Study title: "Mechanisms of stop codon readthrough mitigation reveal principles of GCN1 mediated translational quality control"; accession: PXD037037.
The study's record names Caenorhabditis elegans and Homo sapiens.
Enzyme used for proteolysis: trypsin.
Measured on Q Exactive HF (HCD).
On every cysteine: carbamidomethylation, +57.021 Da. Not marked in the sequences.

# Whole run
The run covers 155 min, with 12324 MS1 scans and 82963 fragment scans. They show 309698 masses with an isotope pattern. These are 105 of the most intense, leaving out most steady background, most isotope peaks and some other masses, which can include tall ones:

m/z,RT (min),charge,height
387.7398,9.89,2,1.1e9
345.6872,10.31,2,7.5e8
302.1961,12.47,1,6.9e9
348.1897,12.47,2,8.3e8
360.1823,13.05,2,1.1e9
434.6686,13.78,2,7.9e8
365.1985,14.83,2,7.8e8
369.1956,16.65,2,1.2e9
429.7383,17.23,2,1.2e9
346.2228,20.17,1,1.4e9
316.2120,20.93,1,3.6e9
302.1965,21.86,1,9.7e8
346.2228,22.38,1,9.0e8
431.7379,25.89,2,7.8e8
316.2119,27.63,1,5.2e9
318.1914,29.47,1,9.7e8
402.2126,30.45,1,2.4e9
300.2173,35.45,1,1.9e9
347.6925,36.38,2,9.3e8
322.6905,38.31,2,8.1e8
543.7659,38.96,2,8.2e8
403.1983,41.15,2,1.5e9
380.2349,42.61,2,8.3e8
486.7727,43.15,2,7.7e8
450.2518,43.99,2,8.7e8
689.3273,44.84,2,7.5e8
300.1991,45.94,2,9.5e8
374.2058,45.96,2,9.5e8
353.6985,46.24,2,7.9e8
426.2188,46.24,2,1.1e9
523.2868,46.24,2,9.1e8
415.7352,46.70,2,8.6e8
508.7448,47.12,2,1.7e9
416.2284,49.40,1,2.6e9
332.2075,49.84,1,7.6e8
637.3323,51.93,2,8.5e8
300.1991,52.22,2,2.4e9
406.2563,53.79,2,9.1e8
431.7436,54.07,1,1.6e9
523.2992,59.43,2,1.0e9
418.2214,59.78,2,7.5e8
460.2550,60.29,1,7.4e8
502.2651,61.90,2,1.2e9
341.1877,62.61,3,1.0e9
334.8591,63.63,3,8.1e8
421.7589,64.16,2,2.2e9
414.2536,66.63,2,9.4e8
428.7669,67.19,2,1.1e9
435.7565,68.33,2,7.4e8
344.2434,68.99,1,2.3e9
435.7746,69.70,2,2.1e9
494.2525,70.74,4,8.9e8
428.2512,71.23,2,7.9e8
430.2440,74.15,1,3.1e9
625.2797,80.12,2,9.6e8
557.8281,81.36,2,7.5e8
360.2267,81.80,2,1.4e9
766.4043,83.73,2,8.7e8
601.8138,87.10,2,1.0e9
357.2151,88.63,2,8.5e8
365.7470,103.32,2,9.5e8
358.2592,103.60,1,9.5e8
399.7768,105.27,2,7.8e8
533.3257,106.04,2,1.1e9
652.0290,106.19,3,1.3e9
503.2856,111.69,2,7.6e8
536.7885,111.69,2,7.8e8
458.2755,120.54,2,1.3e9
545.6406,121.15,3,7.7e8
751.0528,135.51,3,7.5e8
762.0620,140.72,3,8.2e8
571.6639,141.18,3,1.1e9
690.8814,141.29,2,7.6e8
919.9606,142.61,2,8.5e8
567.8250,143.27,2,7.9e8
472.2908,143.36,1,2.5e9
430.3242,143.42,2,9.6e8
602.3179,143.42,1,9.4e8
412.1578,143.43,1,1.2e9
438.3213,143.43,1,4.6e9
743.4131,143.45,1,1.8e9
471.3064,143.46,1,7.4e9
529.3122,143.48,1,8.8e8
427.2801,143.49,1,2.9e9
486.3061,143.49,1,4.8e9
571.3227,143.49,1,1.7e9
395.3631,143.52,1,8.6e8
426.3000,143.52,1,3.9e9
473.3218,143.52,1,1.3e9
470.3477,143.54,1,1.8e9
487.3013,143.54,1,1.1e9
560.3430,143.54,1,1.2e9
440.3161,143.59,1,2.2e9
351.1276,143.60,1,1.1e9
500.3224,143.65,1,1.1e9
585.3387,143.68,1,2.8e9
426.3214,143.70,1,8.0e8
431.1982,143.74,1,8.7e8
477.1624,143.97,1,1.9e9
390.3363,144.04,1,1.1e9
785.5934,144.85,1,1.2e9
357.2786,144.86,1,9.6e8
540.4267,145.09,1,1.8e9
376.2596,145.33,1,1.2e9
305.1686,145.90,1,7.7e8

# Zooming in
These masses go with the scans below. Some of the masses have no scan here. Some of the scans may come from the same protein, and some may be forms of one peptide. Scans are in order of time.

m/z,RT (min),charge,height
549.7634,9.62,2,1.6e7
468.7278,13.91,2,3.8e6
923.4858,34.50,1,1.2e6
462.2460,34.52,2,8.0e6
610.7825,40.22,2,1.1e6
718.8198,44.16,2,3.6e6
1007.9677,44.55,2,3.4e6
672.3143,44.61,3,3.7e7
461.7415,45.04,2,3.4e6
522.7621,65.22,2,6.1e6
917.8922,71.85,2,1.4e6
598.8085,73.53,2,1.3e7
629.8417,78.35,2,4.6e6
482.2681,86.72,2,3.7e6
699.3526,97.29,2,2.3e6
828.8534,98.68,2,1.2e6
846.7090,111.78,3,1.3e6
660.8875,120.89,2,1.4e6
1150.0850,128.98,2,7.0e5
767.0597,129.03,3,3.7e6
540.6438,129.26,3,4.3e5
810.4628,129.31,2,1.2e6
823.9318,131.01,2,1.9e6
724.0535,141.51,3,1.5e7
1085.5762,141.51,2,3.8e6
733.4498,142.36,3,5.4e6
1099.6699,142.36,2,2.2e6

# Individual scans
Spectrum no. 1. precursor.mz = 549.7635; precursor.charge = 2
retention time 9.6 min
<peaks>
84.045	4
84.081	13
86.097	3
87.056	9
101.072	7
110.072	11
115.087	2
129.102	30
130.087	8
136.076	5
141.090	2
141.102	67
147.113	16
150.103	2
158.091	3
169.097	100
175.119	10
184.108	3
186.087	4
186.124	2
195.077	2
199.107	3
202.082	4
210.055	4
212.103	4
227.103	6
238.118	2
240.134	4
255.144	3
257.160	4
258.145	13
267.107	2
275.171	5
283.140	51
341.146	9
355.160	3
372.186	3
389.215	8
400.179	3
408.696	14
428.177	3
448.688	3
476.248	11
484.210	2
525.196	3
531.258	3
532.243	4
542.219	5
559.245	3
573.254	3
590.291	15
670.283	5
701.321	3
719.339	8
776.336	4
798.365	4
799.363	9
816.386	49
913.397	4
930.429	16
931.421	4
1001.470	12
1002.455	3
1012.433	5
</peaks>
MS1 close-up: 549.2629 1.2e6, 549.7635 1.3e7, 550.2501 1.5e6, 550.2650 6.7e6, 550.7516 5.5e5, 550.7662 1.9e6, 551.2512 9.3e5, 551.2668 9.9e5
Peak identities:
147.113,y1 +K
275.171,y2 +Q
389.215,y3 +N
476.248,y4 +S
590.291,y5 +N
719.339,y6 +E
816.386,y7 +P
408.696,y7^2
930.429,y8 +N
1001.470,y9 +A
169.097,b2 +PA
283.140,b3 +N
129.102,y1-H2O
130.087,y1-NH3
257.160,y2-H2O
258.145,y2-NH3
372.186,y3-NH3
701.321,y6-H2O
799.363,y7-NH3
400.179,y7-NH3^2
913.397,y8-NH3
141.102,a2
255.144,a3
158.091,int. AN-CO
184.108,int. NP-CO
186.087,int. AN
199.107,int. PE-CO
202.082,int. NS
212.103,int. NP
227.103,int. PE
341.146,int. NPE
428.177,int. PENS
542.219,int. PENSN
670.283,int. PENSNQ
84.045,immonium E-H2O
84.081,immonium K-NH3
87.056,immonium N
101.072,immonium Q
Candidates, best first: {"PANPENSNQK": "confident, 99%"}
From: Uncharacterized protein F23B12.7 (F23B12.7, Q19753)

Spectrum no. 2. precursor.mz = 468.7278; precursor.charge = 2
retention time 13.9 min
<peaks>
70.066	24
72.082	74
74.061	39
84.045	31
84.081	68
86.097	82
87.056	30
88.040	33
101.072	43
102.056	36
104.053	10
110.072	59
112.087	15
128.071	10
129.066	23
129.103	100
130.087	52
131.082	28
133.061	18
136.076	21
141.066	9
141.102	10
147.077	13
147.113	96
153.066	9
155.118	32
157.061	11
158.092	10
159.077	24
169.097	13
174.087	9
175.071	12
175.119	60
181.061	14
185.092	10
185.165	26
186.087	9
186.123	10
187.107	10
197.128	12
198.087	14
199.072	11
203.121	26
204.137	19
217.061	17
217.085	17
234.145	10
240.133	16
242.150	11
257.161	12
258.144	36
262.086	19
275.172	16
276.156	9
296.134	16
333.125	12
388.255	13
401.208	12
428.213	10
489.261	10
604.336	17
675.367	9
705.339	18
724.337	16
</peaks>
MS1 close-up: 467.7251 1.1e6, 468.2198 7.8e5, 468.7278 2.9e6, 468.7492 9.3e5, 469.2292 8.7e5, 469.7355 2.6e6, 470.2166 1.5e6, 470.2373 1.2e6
Peak identities:
147.113,y1 +K
275.172,y2 +Q
388.255,y3 +I
604.336,y5 +SE
675.367,y6 +A
262.086,b2 +M(ox)N
333.125,b3 +A
129.103,y1-H2O
130.087,y1-NH3
257.161,y2-H2O
258.144,y2-NH3
198.087,b2-CH4SO
84.045,immonium E-H2O
84.081,immonium K-NH3
86.097,immonium L/I
87.056,immonium N
101.072,immonium Q
102.056,immonium E
104.053,immonium M
Candidates, best first: {"M(ox)NASEIQK": "confident, 99%"}
From: Uncharacterized protein F23B12.7 (F23B12.7, Q19753)

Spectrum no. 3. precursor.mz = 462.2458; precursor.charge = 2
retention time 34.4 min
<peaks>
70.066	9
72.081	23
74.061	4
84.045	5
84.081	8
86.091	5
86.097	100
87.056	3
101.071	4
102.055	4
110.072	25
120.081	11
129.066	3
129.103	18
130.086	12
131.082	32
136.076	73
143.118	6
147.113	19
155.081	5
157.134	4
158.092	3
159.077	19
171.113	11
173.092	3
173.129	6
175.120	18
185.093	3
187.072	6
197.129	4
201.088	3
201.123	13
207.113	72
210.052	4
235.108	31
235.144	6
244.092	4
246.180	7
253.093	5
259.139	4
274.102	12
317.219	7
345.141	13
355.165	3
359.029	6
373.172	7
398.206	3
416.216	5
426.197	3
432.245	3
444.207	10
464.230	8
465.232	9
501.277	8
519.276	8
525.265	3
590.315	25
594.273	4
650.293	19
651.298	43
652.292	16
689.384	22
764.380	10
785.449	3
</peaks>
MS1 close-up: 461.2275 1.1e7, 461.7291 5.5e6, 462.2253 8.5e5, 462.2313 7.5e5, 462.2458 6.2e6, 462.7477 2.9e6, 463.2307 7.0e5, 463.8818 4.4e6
Peak identities:
147.113,y1 +K
246.180,y2 +V
317.219,y3 +A
432.245,y4 +D
519.276,y5 +S
590.315,y6 +A
689.384,y7 +V
235.108,b2 +AY
129.103,y1-H2O
130.086,y1-NH3
207.113,a2
274.102,int. ASD
345.141,int. ASDA
373.172,int. VASD
72.081,immonium V
84.081,immonium K-NH3
136.076,immonium Y
Candidates, best first: {"AYVASDAVK": "confident, 99%"}
From: Malate dehydrogenase, mitochondrial (mdh-2, O02640)

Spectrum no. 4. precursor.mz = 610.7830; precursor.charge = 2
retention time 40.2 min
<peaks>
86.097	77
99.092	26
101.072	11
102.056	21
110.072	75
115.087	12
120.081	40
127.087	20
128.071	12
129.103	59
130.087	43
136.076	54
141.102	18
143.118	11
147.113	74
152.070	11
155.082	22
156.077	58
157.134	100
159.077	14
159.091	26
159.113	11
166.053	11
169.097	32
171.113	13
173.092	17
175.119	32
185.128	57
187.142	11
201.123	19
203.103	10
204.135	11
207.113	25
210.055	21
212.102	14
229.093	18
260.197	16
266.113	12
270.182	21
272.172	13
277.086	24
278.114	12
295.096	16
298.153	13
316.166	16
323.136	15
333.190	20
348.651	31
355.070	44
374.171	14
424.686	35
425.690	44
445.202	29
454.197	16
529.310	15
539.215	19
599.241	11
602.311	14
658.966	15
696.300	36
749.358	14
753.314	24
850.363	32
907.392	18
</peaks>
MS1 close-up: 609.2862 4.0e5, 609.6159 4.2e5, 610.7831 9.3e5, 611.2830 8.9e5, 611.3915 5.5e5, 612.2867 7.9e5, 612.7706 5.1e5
Peak identities:
156.077,y1 +H
298.153,y3 +AA
599.241,y6 +GED
696.300,y7 +P
348.651,y7^2
753.314,y8 +G
850.363,y9 +P
425.690,y9^2
907.392,y10 +G
454.197,y10^2
185.128,b2 +AL
445.202,y10-H2O^2
157.134,a2
212.102,int. GPG
86.097,immonium L/I
102.056,immonium E
110.072,immonium H
Candidates, best first: {"ALEGPGPGEDAAH": "confident, 99%"}
From: V-type proton ATPase subunit D (vha-14, P34462)

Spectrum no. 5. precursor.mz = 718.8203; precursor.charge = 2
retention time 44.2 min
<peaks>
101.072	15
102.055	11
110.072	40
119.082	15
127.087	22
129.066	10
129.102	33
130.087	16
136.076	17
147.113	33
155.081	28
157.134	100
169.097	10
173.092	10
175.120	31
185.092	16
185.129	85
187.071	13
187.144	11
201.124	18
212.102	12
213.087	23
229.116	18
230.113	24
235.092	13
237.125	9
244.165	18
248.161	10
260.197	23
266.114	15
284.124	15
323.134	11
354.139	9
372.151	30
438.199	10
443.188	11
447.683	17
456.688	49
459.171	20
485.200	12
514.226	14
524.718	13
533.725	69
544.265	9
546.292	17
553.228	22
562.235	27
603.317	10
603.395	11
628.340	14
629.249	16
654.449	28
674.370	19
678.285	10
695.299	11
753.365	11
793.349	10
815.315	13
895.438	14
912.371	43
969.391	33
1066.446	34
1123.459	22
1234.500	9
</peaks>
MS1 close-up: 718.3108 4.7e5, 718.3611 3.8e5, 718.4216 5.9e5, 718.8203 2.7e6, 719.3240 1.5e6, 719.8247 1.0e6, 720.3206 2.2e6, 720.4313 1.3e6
Compared with scan 4, the neutral mass is about 216.07 Da heavier. Shared peaks include that scan's b2. Shifted by that mass, divided by the ion's charge: that scan's y1 to 372.151 (y3 here), y3 to 514.226 (y5 here), y6 to 815.315 (y8 here), y7 to 912.371 (y9 here), y7^2 to 456.688 (y9^2 here).
Peak identities:
235.092,y2 +SE
372.151,y3 +H
443.188,y4 +A
514.226,y5 +A
629.249,y6 +D
815.315,y8 +GE
912.371,y9 +P
456.688,y9^2
969.391,y10 +G
485.200,y10^2
1066.446,y11 +P
533.725,y11^2
1123.459,y12 +G
562.235,y12^2
185.129,b2 +AL
354.139,y3-H2O
447.683,y9-H2O^2
524.718,y11-H2O^2
553.228,y12-H2O^2
1234.500,y13-H2O
157.134,a2
127.087,int. GP-CO
155.081,int. GP
187.071,int. EG
212.102,int. GPG
266.114,int. EGP-H2O
284.124,int. EGP
438.199,int. PGPGE
102.055,immonium E
110.072,immonium H
Candidates, best first: {"ALEGPGPGEDAAHSE": "confident, 99%"}
From: V-type proton ATPase subunit D (vha-14, P34462)

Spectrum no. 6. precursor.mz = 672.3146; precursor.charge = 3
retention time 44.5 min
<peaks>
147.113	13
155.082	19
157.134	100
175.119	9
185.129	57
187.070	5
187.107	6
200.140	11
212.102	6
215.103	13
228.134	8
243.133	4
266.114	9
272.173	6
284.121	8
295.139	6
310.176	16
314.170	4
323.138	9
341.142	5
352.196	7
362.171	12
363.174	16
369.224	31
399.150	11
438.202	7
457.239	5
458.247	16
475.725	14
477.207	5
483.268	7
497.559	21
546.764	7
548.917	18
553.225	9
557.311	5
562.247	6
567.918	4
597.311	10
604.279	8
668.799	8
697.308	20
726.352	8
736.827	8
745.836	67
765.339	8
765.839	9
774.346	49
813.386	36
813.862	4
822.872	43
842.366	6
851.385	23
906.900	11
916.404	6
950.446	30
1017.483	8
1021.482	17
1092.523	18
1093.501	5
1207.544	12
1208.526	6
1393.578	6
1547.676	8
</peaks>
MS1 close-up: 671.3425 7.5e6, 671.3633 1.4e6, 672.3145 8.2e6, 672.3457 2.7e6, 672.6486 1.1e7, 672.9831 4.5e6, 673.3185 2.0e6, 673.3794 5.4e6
Relative to scan 5, this peptide measures about 578.30 Da heavier. The peaks in common include that scan's b2. Moved by the same mass: that scan's y2 to 813.386 (y7 here), y3 to 950.446 (y8 here), y4 to 1021.482 (y9 here), y5 to 1092.523 (y10 here), y6 to 1207.544 (y11 here).
Peak identities:
175.119,y1 +R
272.173,y2 +P
369.224,y3 +P
483.268,y4 +N
597.311,y5 +N
726.352,y6 +E
813.386,y7 +S
950.446,y8 +H
475.725,y8^2
1021.482,y9 +A
1092.523,y10 +A
546.764,y10^2
1207.544,y11 +D
604.279,y11^2
668.799,y12^2 +E
697.308,y13^2 +G
745.836,y14^2 +P
1547.676,y15 +G
774.346,y15^2
822.872,y16^2 +P
851.385,y17^2 +G
185.129,b2 +AL
314.170,b3 +E
352.196,y3-NH3
736.827,y14-H2O^2
765.339,y15-H2O^2
765.839,y15-NH3^2
813.862,y16-H2O^2
906.900,y18-H2O^2
157.134,a2
155.082,int. GP
187.070,int. EG
212.102,int. NP
243.133,int. LE
399.150,int. PGED
438.202,int. PGPGE
553.225,int. PGPGED
Candidates, best first: {"ALEGPGPGEDAAHSENNPPR": "confident, 99%"}
From: V-type proton ATPase subunit D (vha-14, P34462)

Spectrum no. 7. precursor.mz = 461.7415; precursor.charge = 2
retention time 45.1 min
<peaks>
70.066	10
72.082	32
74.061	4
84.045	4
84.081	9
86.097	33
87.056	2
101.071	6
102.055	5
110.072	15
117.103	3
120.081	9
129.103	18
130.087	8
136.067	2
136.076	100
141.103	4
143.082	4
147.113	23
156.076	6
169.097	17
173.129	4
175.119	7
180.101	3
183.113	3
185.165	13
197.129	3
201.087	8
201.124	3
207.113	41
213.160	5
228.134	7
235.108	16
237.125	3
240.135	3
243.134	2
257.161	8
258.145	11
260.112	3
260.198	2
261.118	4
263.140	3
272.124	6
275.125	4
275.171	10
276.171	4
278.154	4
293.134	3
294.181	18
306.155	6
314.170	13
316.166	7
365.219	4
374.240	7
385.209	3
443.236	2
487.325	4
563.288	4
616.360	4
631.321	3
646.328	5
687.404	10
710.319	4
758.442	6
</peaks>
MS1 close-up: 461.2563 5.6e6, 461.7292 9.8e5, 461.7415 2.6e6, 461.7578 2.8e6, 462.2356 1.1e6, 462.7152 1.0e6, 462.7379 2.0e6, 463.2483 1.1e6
Peak identities:
147.113,y1 +K
278.154,y2 +M
563.288,y5 +GEV
710.319,y6 +M(ox)
213.160,b2 +VL
129.103,y1-H2O
130.087,y1-NH3
646.328,y6-CH4SO
185.165,a2
72.082,immonium V
84.045,immonium E-H2O
84.081,immonium K-NH3
86.097,immonium L/I
102.055,immonium E
Candidates, best first: {"VLM(ox)GEVMK": "fairly confident, 95%"}
From: V-type proton ATPase subunit D (vha-14, P34462)

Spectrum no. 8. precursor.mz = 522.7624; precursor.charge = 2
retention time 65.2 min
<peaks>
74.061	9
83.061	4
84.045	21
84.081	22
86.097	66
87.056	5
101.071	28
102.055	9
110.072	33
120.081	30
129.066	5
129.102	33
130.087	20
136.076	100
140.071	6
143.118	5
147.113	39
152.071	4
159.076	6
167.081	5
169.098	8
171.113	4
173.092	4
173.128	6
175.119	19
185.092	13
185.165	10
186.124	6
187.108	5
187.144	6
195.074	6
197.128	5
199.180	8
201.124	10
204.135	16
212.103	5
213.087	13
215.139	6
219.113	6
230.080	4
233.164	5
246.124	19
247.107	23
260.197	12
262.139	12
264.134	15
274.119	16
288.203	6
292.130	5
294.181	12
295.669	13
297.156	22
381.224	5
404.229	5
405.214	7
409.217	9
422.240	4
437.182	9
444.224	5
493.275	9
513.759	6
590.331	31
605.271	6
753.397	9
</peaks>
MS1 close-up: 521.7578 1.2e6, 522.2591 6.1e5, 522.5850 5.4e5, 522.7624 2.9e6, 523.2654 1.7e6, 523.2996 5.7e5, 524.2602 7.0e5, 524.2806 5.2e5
Peak identities:
147.113,y1 +K
294.181,y2 +F
422.240,y3 +Q
493.275,y4 +A
590.331,y5 +P
295.669,y5^2
753.397,y6 +Y
292.130,b2 +QY
129.102,y1-H2O
130.087,y1-NH3
404.229,y3-H2O
405.214,y3-NH3
274.119,b2-H2O
437.182,b3-H2O
605.271,b5-H2O
101.071,a1
264.134,a2
513.759,p-H2O^2
169.098,int. PA
297.156,int. PAQ
444.224,int. PAQF
84.045,immonium Q-NH3
84.081,immonium K-NH3
120.081,immonium F
136.076,immonium Y
Candidates, best first: {"QYYPAQFK": "confident, 99%"}
From: Intestinal acid PHOsphatase (pho-4, Q22525)

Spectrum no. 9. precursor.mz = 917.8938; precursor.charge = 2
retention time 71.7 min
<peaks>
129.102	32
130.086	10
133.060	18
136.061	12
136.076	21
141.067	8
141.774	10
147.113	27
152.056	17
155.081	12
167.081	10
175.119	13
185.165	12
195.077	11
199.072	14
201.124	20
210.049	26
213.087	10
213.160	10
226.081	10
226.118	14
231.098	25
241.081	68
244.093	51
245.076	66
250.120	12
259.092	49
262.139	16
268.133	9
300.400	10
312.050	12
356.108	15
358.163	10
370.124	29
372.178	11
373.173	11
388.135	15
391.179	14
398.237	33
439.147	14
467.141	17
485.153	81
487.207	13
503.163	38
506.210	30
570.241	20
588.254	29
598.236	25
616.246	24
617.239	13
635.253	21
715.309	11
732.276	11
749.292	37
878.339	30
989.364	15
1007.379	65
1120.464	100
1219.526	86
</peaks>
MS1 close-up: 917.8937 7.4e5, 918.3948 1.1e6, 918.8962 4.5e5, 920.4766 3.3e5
Peak identities:
147.113,y1 +K
262.139,y2 +D
391.179,y3 +E
506.210,y4 +D
635.253,y5 +E
749.292,y6 +N
878.339,y7 +E
1007.379,y8 +E
1120.464,y9 +I
1219.526,y10 +V
259.092,b2 +EE
388.135,b3 +E
503.163,b4 +D
616.246,b5 +I
715.309,b6 +V
129.102,y1-H2O
130.086,y1-NH3
373.173,y3-H2O
617.239,y5-H2O
732.276,y6-NH3
989.364,y8-H2O
241.081,b2-H2O
370.124,b3-H2O
485.153,b4-H2O
598.236,b5-H2O
231.098,a2
588.254,a5
185.165,int. IV-CO
213.160,int. IV
226.081,int. EN-H2O
244.093,int. EN
245.076,int. ED
358.163,int. EDI
372.178,int. IEE
Candidates, best first: {"EEEDIVIEENEDEDK": "confident, 99%"}
From: Uncharacterized protein F23B12.7 (F23B12.7, Q19753)

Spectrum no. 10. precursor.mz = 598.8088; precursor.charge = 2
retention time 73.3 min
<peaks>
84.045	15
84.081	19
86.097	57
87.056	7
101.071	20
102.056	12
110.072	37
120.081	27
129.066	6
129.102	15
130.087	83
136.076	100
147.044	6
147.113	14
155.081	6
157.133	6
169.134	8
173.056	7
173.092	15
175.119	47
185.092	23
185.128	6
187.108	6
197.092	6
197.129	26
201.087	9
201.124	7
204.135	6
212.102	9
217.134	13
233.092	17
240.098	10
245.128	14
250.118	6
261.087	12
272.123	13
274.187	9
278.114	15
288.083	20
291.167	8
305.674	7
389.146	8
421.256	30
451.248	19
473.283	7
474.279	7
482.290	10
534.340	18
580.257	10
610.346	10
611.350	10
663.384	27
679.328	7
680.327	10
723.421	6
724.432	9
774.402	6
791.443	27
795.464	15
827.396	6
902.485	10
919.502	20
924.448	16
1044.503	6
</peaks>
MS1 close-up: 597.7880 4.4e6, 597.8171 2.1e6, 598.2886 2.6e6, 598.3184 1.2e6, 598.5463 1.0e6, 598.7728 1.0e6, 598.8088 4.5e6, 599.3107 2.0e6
Peak identities:
175.119,y1 +R
274.187,y2 +V
421.256,y3 +F
534.340,y4 +I
663.384,y5 +E
791.443,y6 +Q
919.502,y7 +Q
278.114,b2 +YN
451.248,y7-H2O^2
261.087,b2-NH3
389.146,b3-NH3
250.118,a2
84.045,immonium E-H2O
86.097,immonium L/I
87.056,immonium N
101.071,immonium Q
102.056,immonium E
120.081,immonium F
136.076,immonium Y
Candidates, best first: {"YNQQEIFVR": "confident, 99%"}
From: Intestinal acid PHOsphatase (pho-4, Q22525)

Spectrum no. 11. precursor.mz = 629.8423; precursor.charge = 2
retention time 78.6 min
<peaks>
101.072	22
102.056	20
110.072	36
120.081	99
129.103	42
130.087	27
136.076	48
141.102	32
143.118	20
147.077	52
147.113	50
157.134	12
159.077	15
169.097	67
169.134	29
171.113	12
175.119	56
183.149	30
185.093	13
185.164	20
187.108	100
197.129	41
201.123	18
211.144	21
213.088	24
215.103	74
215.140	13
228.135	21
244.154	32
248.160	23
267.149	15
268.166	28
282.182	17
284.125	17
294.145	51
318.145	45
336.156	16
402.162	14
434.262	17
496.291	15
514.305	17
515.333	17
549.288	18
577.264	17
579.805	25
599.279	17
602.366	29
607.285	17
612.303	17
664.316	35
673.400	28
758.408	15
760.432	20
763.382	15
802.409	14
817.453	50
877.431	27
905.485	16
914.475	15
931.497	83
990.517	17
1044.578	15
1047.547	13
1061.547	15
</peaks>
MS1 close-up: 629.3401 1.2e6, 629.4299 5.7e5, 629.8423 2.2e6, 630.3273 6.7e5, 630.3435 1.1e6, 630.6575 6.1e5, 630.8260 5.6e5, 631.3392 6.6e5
Peak identities:
175.119,y1 +R
515.333,y5
602.366,y6 +S
673.400,y7 +A
760.432,y8 +S
817.453,y9 +G
931.497,y10 +N
1044.578,y11 +I
215.103,b2 +DV
187.108,a2
Candidates, best first: {"DVINGSASGIVAR": "confident, 99%"}
From: Nucleoporin NUP35 (npp-19, Q09601)

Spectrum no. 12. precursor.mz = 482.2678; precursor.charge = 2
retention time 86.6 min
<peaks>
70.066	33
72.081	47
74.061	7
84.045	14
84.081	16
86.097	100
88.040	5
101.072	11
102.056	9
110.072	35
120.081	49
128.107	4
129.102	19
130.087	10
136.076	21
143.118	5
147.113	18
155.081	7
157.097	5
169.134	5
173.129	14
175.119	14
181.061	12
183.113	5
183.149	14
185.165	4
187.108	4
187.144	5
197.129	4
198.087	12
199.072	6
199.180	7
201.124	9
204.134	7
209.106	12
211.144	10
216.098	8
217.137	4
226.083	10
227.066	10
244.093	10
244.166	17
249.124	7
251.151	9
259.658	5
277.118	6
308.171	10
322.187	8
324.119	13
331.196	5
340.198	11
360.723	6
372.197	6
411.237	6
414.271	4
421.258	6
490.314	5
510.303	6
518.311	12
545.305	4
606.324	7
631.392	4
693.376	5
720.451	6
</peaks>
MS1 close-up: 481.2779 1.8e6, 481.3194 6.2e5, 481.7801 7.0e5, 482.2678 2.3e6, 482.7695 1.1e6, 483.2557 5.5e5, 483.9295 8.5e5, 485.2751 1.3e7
Peak identities:
340.198,y3 +HLA
411.237,y4 +A
510.303,y5 +V
360.723,y7^2 +PL
244.093,b2 +QD
322.187,y3-H2O
226.083,b2-H2O
227.066,b2-NH3
324.119,b3-NH3
606.324,b6-H2O
372.197,b7-H2O^2
101.072,a1
216.098,a2
183.149,int. PL-CO
211.144,int. PL
251.151,int. HL
308.171,int. VAH
421.258,int. LVAH
518.311,int. PLVAH
631.392,int. PLVAHL
70.066,immonium P
72.081,immonium V
84.045,immonium Q-NH3
86.097,immonium L/I
88.040,immonium D
110.072,immonium H
Candidates, best first: {"QDPLVAHLA": "leaning, 65%", "something else": "doubtful, 35%"}
From: Malate dehydrogenase, mitochondrial (mdh-2, O02640), if the peptide is right

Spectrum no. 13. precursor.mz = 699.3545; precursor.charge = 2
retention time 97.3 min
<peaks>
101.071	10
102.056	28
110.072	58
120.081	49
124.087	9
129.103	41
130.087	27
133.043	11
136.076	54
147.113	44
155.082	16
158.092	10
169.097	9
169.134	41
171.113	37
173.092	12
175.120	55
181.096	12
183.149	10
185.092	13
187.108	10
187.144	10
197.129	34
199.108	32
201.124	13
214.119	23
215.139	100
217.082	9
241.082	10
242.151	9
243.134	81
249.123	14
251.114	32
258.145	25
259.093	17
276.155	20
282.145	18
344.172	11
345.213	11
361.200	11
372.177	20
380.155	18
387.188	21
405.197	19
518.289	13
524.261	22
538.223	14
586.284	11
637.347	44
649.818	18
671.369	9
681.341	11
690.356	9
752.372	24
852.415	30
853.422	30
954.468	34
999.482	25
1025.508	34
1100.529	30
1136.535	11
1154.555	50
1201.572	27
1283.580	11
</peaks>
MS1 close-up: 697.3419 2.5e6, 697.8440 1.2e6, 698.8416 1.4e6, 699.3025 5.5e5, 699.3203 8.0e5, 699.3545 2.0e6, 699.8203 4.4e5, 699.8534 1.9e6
Peak identities:
147.113,y1 +K
276.155,y2 +E
405.197,y3 +E
518.289,y4 +I
681.341,y5 +Y
852.415,y7 +GN
999.482,y8 +F
1100.529,y9 +T
1201.572,y10 +T
649.818,y11^2 +P
197.129,b2 +VP
129.103,y1-H2O
130.087,y1-NH3
258.145,y2-H2O
387.188,y3-H2O
169.134,a2
690.356,p-H2O^2
372.177,int. IEE
102.056,immonium E
120.081,immonium F
136.076,immonium Y
853.422,y7 isotope
Candidates, best first: {"VPTTFGNYIEEK": "confident, 99%"}
From: JmjC domain-containing protein (C27F2.9, Q95QU1)

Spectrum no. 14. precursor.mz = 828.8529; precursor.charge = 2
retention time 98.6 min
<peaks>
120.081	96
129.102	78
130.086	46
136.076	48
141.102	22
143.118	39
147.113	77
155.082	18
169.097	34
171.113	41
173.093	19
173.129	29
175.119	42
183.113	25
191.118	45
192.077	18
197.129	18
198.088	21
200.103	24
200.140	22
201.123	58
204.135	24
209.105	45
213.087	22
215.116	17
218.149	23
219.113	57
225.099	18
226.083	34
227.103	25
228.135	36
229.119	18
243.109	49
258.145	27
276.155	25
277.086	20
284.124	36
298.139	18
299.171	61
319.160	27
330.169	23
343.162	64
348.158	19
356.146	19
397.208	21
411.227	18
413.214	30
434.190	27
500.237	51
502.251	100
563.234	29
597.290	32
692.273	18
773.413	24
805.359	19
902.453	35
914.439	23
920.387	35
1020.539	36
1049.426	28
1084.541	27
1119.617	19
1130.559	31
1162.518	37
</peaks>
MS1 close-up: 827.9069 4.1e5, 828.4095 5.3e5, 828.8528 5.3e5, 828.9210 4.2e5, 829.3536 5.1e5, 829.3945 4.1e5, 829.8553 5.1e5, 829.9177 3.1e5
Peak identities:
147.113,y1 +K
204.135,y2 +G
319.160,y3 +D
434.190,y4 +D
563.234,y5 +E
692.273,y6 +E
805.359,y7 +L
920.387,y8 +D
1049.426,y9 +E
1162.518,y10 +L
219.113,b2 +FA
348.158,b3 +E
129.102,y1-H2O
130.086,y1-NH3
191.118,a2
120.081,immonium F
Candidates, best first: {"FAEM(ox)LEDLEEDDGK": "confident, 99%"}
From: Uncharacterized protein F23B12.7 (F23B12.7, Q19753)

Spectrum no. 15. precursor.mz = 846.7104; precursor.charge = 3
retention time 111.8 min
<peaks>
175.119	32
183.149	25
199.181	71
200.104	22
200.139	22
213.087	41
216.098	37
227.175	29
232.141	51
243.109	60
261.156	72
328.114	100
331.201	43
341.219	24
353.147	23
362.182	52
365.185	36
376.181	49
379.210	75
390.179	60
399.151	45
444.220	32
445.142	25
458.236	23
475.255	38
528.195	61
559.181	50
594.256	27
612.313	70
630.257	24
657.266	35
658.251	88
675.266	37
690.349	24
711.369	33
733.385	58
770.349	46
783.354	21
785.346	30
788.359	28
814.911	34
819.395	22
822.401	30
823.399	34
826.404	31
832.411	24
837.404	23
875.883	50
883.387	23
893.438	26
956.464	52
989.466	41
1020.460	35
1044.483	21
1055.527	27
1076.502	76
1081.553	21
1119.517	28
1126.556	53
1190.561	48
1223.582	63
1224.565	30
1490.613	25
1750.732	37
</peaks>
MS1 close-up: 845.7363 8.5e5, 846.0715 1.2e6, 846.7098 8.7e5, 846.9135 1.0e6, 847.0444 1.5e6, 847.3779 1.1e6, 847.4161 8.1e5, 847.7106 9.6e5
Peak identities:
261.156,y2 +NK
376.181,y3 +D
475.255,y4 +V
612.313,y5 +H
711.369,y6 +V
826.404,y7 +D
989.466,y8 +Y
1076.502,y9 +S
1223.582,y10 +F
1750.732,y15
875.883,y15^2
675.266,b6
788.359,b7 +I
445.142,b4-NH3
559.181,b5-NH3
657.266,b6-H2O
658.251,b6-NH3
770.349,b7-H2O
328.114,int. PDD
399.151,int. PDDA
528.195,int. PDDAE
Candidates, best first: {"QEGM(ox)NVIPDDAEFSYDVHVDNK": "confident, 99%"}
From: Mitochondrial Ribosomal Protein, Large (mrpl-20, Q9NAG2)

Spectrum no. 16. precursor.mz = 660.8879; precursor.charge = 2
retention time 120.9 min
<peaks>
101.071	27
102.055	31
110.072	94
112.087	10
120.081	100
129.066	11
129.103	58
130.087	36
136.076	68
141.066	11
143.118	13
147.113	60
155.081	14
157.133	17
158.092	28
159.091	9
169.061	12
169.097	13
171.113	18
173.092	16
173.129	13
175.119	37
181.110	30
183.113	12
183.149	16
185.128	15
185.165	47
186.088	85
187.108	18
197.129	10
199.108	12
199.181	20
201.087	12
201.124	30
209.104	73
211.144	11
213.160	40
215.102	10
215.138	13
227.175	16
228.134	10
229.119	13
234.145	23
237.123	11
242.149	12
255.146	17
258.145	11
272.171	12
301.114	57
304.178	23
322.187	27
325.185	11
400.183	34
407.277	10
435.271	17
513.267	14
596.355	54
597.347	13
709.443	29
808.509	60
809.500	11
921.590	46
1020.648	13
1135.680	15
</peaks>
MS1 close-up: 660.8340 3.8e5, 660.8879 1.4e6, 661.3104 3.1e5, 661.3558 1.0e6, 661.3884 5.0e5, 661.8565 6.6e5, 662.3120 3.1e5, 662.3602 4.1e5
Peak identities:
175.119,y1 +R
272.171,y2 +P
596.355,y6
709.443,y7 +I
808.509,y8 +V
921.590,y9 +I
1020.648,y10 +V
1135.680,y11 +D
186.088,b2 +NA
301.114,b3 +D
400.183,b4 +V
513.267,b5 +I
255.146,y2-NH3
169.061,b2-NH3
158.092,a2
228.134,int. AGV
325.185,int. PAGV
112.087,immonium R-NH3
Candidates, best first: {"NADVIVIPAGVPR": "confident, 99%"}
From: Malate dehydrogenase, mitochondrial (mdh-2, O02640)

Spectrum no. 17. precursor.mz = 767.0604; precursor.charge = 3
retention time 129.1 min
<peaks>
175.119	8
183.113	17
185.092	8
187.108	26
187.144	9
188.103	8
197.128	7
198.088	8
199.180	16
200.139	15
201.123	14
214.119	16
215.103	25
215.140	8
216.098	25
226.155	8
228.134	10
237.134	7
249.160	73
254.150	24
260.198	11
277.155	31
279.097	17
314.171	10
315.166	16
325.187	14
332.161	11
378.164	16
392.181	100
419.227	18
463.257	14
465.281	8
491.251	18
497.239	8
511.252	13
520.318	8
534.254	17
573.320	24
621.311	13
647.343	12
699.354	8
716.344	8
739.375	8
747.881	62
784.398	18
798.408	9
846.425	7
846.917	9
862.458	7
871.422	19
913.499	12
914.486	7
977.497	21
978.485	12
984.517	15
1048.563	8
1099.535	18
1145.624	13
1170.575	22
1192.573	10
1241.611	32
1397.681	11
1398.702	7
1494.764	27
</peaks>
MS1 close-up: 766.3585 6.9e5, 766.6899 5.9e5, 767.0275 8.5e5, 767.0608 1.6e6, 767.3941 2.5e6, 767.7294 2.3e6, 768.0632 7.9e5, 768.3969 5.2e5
Peak identities:
419.227,y4
534.254,y5 +D
647.343,y6 +I
784.398,y7 +H
871.422,y8 +S
984.517,y9 +L
1099.535,y10 +D
1170.575,y11 +A
1241.611,y12 +A
621.311,y12^2
1397.681,y14 +GV
699.354,y14^2
1494.764,y15 +P
747.881,y15^2
798.408,y16^2 +T
277.155,b2 +LY
392.181,b3 +D
491.251,b4 +V
200.139,y2-H2O
201.123,y2-NH3
315.166,y3-NH3
739.375,y15-NH3^2
846.425,y17-H2O^2
846.917,y17-NH3^2
249.160,a2
463.257,a4
187.108,int. DV-CO
188.103,int. NT-CO
198.088,int. NT-H2O
214.119,int. VN
215.103,int. DV
216.098,int. NT
228.134,int. GVA
254.150,int. PGV
279.097,int. YD
314.171,int. DVV
325.187,int. PGVA
378.164,int. YDV
511.252,int. PGVAAD
Candidates, best first: {"LYDVVNTPGVAADLSHIDSNAK": "confident, 99%"}
From: Malate dehydrogenase, mitochondrial (mdh-2, O02640)

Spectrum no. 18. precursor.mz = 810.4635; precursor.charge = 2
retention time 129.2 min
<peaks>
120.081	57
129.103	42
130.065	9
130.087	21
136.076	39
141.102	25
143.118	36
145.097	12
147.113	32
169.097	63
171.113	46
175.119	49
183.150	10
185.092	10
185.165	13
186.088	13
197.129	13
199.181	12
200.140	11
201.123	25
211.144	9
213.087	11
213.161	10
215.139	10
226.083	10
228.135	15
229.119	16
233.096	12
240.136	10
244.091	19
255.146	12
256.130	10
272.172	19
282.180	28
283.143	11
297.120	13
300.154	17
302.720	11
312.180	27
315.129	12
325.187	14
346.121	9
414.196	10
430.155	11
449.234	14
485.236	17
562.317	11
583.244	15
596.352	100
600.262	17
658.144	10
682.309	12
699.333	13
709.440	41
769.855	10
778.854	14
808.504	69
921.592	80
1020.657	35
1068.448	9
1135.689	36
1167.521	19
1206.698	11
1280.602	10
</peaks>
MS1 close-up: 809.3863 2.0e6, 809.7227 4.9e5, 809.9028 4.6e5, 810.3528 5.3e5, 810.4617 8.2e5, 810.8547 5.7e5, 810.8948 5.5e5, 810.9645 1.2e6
Against scan 16, this peptide measures about 299.15 Da heavier. Shared peaks include that scan's y1, y2, y6, y7, y8, y9, y10 and y11. Shifted by that mass: scan 16's b2 to 485.236 (b5 here), b3 to 600.262 (b6 here), b4 to 699.333 (b7 here).
Peak identities:
175.119,y1 +R
272.172,y2 +P
596.352,y6
709.440,y7 +I
808.504,y8 +V
921.592,y9 +I
1020.657,y10 +V
1135.689,y11 +D
171.113,b2 +AV
300.154,b3 +E
414.196,b4 +N
485.236,b5 +A
600.262,b6 +D
699.333,b7 +V
255.146,y2-NH3
682.309,b7-NH3
143.118,a2
141.102,int. PA-CO
169.097,int. PA
183.150,int. IP-CO
185.165,int. VI-CO
186.088,int. NA
197.129,int. VP
201.123,int. VE-CO
211.144,int. IP
213.161,int. VI
226.083,int. EN-H2O
228.135,int. AGV
229.119,int. VE
244.091,int. EN
282.180,int. IPA
297.120,int. ENA-H2O
315.129,int. ENA
325.187,int. PAGV
430.155,int. ENAD
Candidates, best first: {"AVENADVIVIPAGVPR": "confident, 99%"}
From: Malate dehydrogenase, mitochondrial (mdh-2, O02640)

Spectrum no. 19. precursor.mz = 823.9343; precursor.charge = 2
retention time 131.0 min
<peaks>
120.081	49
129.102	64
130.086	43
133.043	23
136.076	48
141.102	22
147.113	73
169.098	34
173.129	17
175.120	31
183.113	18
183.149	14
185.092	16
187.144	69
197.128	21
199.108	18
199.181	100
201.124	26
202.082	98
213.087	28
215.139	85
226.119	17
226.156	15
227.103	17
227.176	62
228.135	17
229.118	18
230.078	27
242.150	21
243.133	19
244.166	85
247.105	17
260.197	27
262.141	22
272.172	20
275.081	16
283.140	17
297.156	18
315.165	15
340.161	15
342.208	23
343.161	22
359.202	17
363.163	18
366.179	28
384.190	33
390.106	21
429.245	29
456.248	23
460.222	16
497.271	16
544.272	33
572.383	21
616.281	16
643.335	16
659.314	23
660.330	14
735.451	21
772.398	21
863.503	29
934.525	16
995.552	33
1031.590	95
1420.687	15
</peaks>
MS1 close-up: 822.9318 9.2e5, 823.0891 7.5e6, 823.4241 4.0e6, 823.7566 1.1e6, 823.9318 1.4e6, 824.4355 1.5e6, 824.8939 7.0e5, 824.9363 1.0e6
Peak identities:
147.113,y1 +K
260.197,y2 +L
572.383,y5 +AQL
735.451,y6 +Y
863.503,y8 +GA
934.525,y9 +A
1031.590,y10 +P
1420.687,y13 +DNC
227.176,b2 +LL
342.208,b3 +D
456.248,b4 +N
616.281,b5 +C
129.102,y1-H2O
130.086,y1-NH3
199.181,a2
226.119,int. PAG
297.156,int. PAGA
343.161,int. LDN
460.222,int. PAGAY
133.043,immonium C(cam)
136.076,immonium Y
Candidates, best first: {"LLDNCPAGAYAQLLK": "confident, 99%"}
From: Uncharacterized protein F23B12.7 (F23B12.7, Q19753)

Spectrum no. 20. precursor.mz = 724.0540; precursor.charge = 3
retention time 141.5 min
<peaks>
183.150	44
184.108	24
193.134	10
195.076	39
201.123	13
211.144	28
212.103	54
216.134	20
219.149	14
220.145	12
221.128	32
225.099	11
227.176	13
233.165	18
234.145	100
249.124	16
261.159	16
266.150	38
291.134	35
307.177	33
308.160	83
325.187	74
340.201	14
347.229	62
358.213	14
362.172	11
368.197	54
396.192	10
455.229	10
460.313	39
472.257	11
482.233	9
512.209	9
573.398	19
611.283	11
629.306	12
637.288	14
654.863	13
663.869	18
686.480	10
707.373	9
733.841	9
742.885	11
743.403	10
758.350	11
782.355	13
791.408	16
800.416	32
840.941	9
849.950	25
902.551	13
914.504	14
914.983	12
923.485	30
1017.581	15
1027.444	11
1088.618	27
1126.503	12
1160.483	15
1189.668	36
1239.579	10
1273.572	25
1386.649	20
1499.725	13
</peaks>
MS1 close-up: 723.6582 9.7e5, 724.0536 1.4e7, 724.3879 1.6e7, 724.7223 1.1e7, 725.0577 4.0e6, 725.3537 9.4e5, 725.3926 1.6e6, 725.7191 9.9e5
Peak identities:
234.145,y2 +SK
347.229,y3 +L
460.313,y4 +L
573.398,y5 +L
686.480,y6 +L
902.551,y8 +SE
1017.581,y9 +D
1088.618,y10 +A
1189.668,y11 +T
663.869,y12^2 +H
800.416,y15^2 +DAS
849.950,y16^2 +V
923.485,y17^2 +F
212.103,b2 +NP
325.187,b3 +L
472.257,b4 +F
216.134,y2-H2O
654.863,y12-H2O^2
791.408,y15-H2O^2
840.941,y16-H2O^2
195.076,b2-NH3
307.177,b3-H2O
308.160,b3-NH3
455.229,b4-NH3
482.233,b9-H2O^2
184.108,a2
183.150,int. PL-CO
201.123,int. LS
211.144,int. PL
225.099,int. SH
227.176,int. LL
233.165,int. LF-CO
261.159,int. LF
358.213,int. PLF
362.172,int. FVD
Candidates, best first: {"NPLFVDASHTADSELLLLSK": "confident, 99%"}
From: Uncharacterized protein F23B12.7 (F23B12.7, Q19753)

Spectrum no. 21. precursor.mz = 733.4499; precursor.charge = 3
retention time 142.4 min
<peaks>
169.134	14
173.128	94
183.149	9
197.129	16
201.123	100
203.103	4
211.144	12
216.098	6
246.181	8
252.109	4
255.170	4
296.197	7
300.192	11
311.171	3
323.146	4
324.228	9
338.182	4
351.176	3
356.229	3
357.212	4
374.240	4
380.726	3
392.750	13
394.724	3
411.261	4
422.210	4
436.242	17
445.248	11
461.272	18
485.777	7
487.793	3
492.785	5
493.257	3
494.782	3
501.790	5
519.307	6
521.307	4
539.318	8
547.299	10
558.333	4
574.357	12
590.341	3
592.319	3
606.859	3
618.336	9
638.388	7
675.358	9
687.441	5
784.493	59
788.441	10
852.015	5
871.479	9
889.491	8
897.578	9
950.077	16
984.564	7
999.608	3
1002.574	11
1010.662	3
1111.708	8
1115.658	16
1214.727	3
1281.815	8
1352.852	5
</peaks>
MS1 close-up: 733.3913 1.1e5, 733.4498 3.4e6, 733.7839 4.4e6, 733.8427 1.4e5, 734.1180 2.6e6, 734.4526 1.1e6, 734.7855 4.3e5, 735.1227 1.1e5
Peak identities:
246.181,y2 +VK
374.240,y3 +Q
461.272,y4 +S
574.357,y5 +L
687.441,y6 +L
784.493,y7 +P
392.750,y7^2
897.578,y8 +I
1010.662,y9 +I
1111.708,y10 +T
1281.815,y12 +GI
1352.852,y13 +A
852.015,y17^2
950.077,y19^2 +PV
999.608,y20^2 +V
201.123,b2 +TV
300.192,b3 +V
356.229,y3-H2O
357.212,y3-NH3
173.128,a2
169.134,int. VP-CO
183.149,int. IP-CO
197.129,int. VP
211.144,int. IP
216.098,int. SQ
252.109,int. GGH
296.197,int. VVP
323.146,int. GGHA
324.228,int. IIP
351.176,int. VGGH
411.261,int. PLLS
539.318,int. PLLSQ
547.299,int. PVVGGH
638.388,int. PLLSQV
Candidates, best first: {"TVVPVVGGHAGITIIPLLSQVK": "confident, 99%"}
From: Malate dehydrogenase, mitochondrial (mdh-2, O02640)

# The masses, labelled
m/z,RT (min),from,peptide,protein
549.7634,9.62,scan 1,PANPENSNQK,F23B12.7
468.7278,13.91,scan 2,M(ox)NASEIQK,F23B12.7
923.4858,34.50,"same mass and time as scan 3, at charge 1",AYVASDAVK,mdh-2
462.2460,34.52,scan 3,AYVASDAVK,mdh-2
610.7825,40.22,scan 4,ALEGPGPGEDAAH,vha-14
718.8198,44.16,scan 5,ALEGPGPGEDAAHSE,vha-14
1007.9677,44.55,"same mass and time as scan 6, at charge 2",ALEGPGPGEDAAHSENNPPR,vha-14
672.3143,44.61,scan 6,ALEGPGPGEDAAHSENNPPR,vha-14
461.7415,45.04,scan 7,VLM(ox)GEVMK,vha-14
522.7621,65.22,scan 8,QYYPAQFK,pho-4
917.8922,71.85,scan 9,EEEDIVIEENEDEDK,F23B12.7
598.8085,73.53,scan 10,YNQQEIFVR,pho-4
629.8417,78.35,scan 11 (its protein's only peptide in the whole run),DVINGSASGIVAR,npp-19 (rests on one peptide)
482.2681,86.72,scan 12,QDPLVAHLA (uncertain),"mdh-2, if the peptide is right"
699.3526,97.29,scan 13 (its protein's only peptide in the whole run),VPTTFGNYIEEK,C27F2.9 (rests on one peptide)
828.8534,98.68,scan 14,FAEM(ox)LEDLEEDDGK,F23B12.7
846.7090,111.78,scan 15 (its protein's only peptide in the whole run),QEGM(ox)NVIPDDAEFSYDVHVDNK,mrpl-20 (rests on one peptide)
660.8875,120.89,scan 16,NADVIVIPAGVPR,mdh-2
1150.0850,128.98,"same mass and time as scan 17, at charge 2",LYDVVNTPGVAADLSHIDSNAK,mdh-2
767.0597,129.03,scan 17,LYDVVNTPGVAADLSHIDSNAK,mdh-2
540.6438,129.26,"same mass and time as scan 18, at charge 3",AVENADVIVIPAGVPR,mdh-2
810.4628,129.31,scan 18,AVENADVIVIPAGVPR,mdh-2
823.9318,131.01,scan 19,LLDNCPAGAYAQLLK,F23B12.7
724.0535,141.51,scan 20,NPLFVDASHTADSELLLLSK,F23B12.7
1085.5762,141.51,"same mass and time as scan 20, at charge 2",NPLFVDASHTADSELLLLSK,F23B12.7
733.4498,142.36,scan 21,TVVPVVGGHAGITIIPLLSQVK,mdh-2
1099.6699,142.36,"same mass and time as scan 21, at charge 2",TVVPVVGGHAGITIIPLLSQVK,mdh-2

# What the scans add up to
- Scans 1, 2, 9, 14, 19 and 20: 6 peptides of Uncharacterized protein F23B12.7 (F23B12.7, Q19753). These scans cover residues 71-80, 118-125, 471-485, 587-601, 637-656 and 913-926 of its 953 residues.
- Scans 3, 16, 17, 18 and 21: 5 peptides of Malate dehydrogenase, mitochondrial (mdh-2, O02640). These scans cover residues 59-80, 93-108, 196-217 and 279-287 of its 341 residues. Scan 12 may belong here too.
- Scans 4, 5, 6 and 7: 4 peptides of V-type proton ATPase subunit D (vha-14, P34462). These scans cover residues 58-65 and 223-242 of its 257 residues.
- Scans 8 and 10: 2 peptides of Intestinal acid PHOsphatase (pho-4, Q22525). These scans cover residues 99-107 and 230-237 of its 452 residues.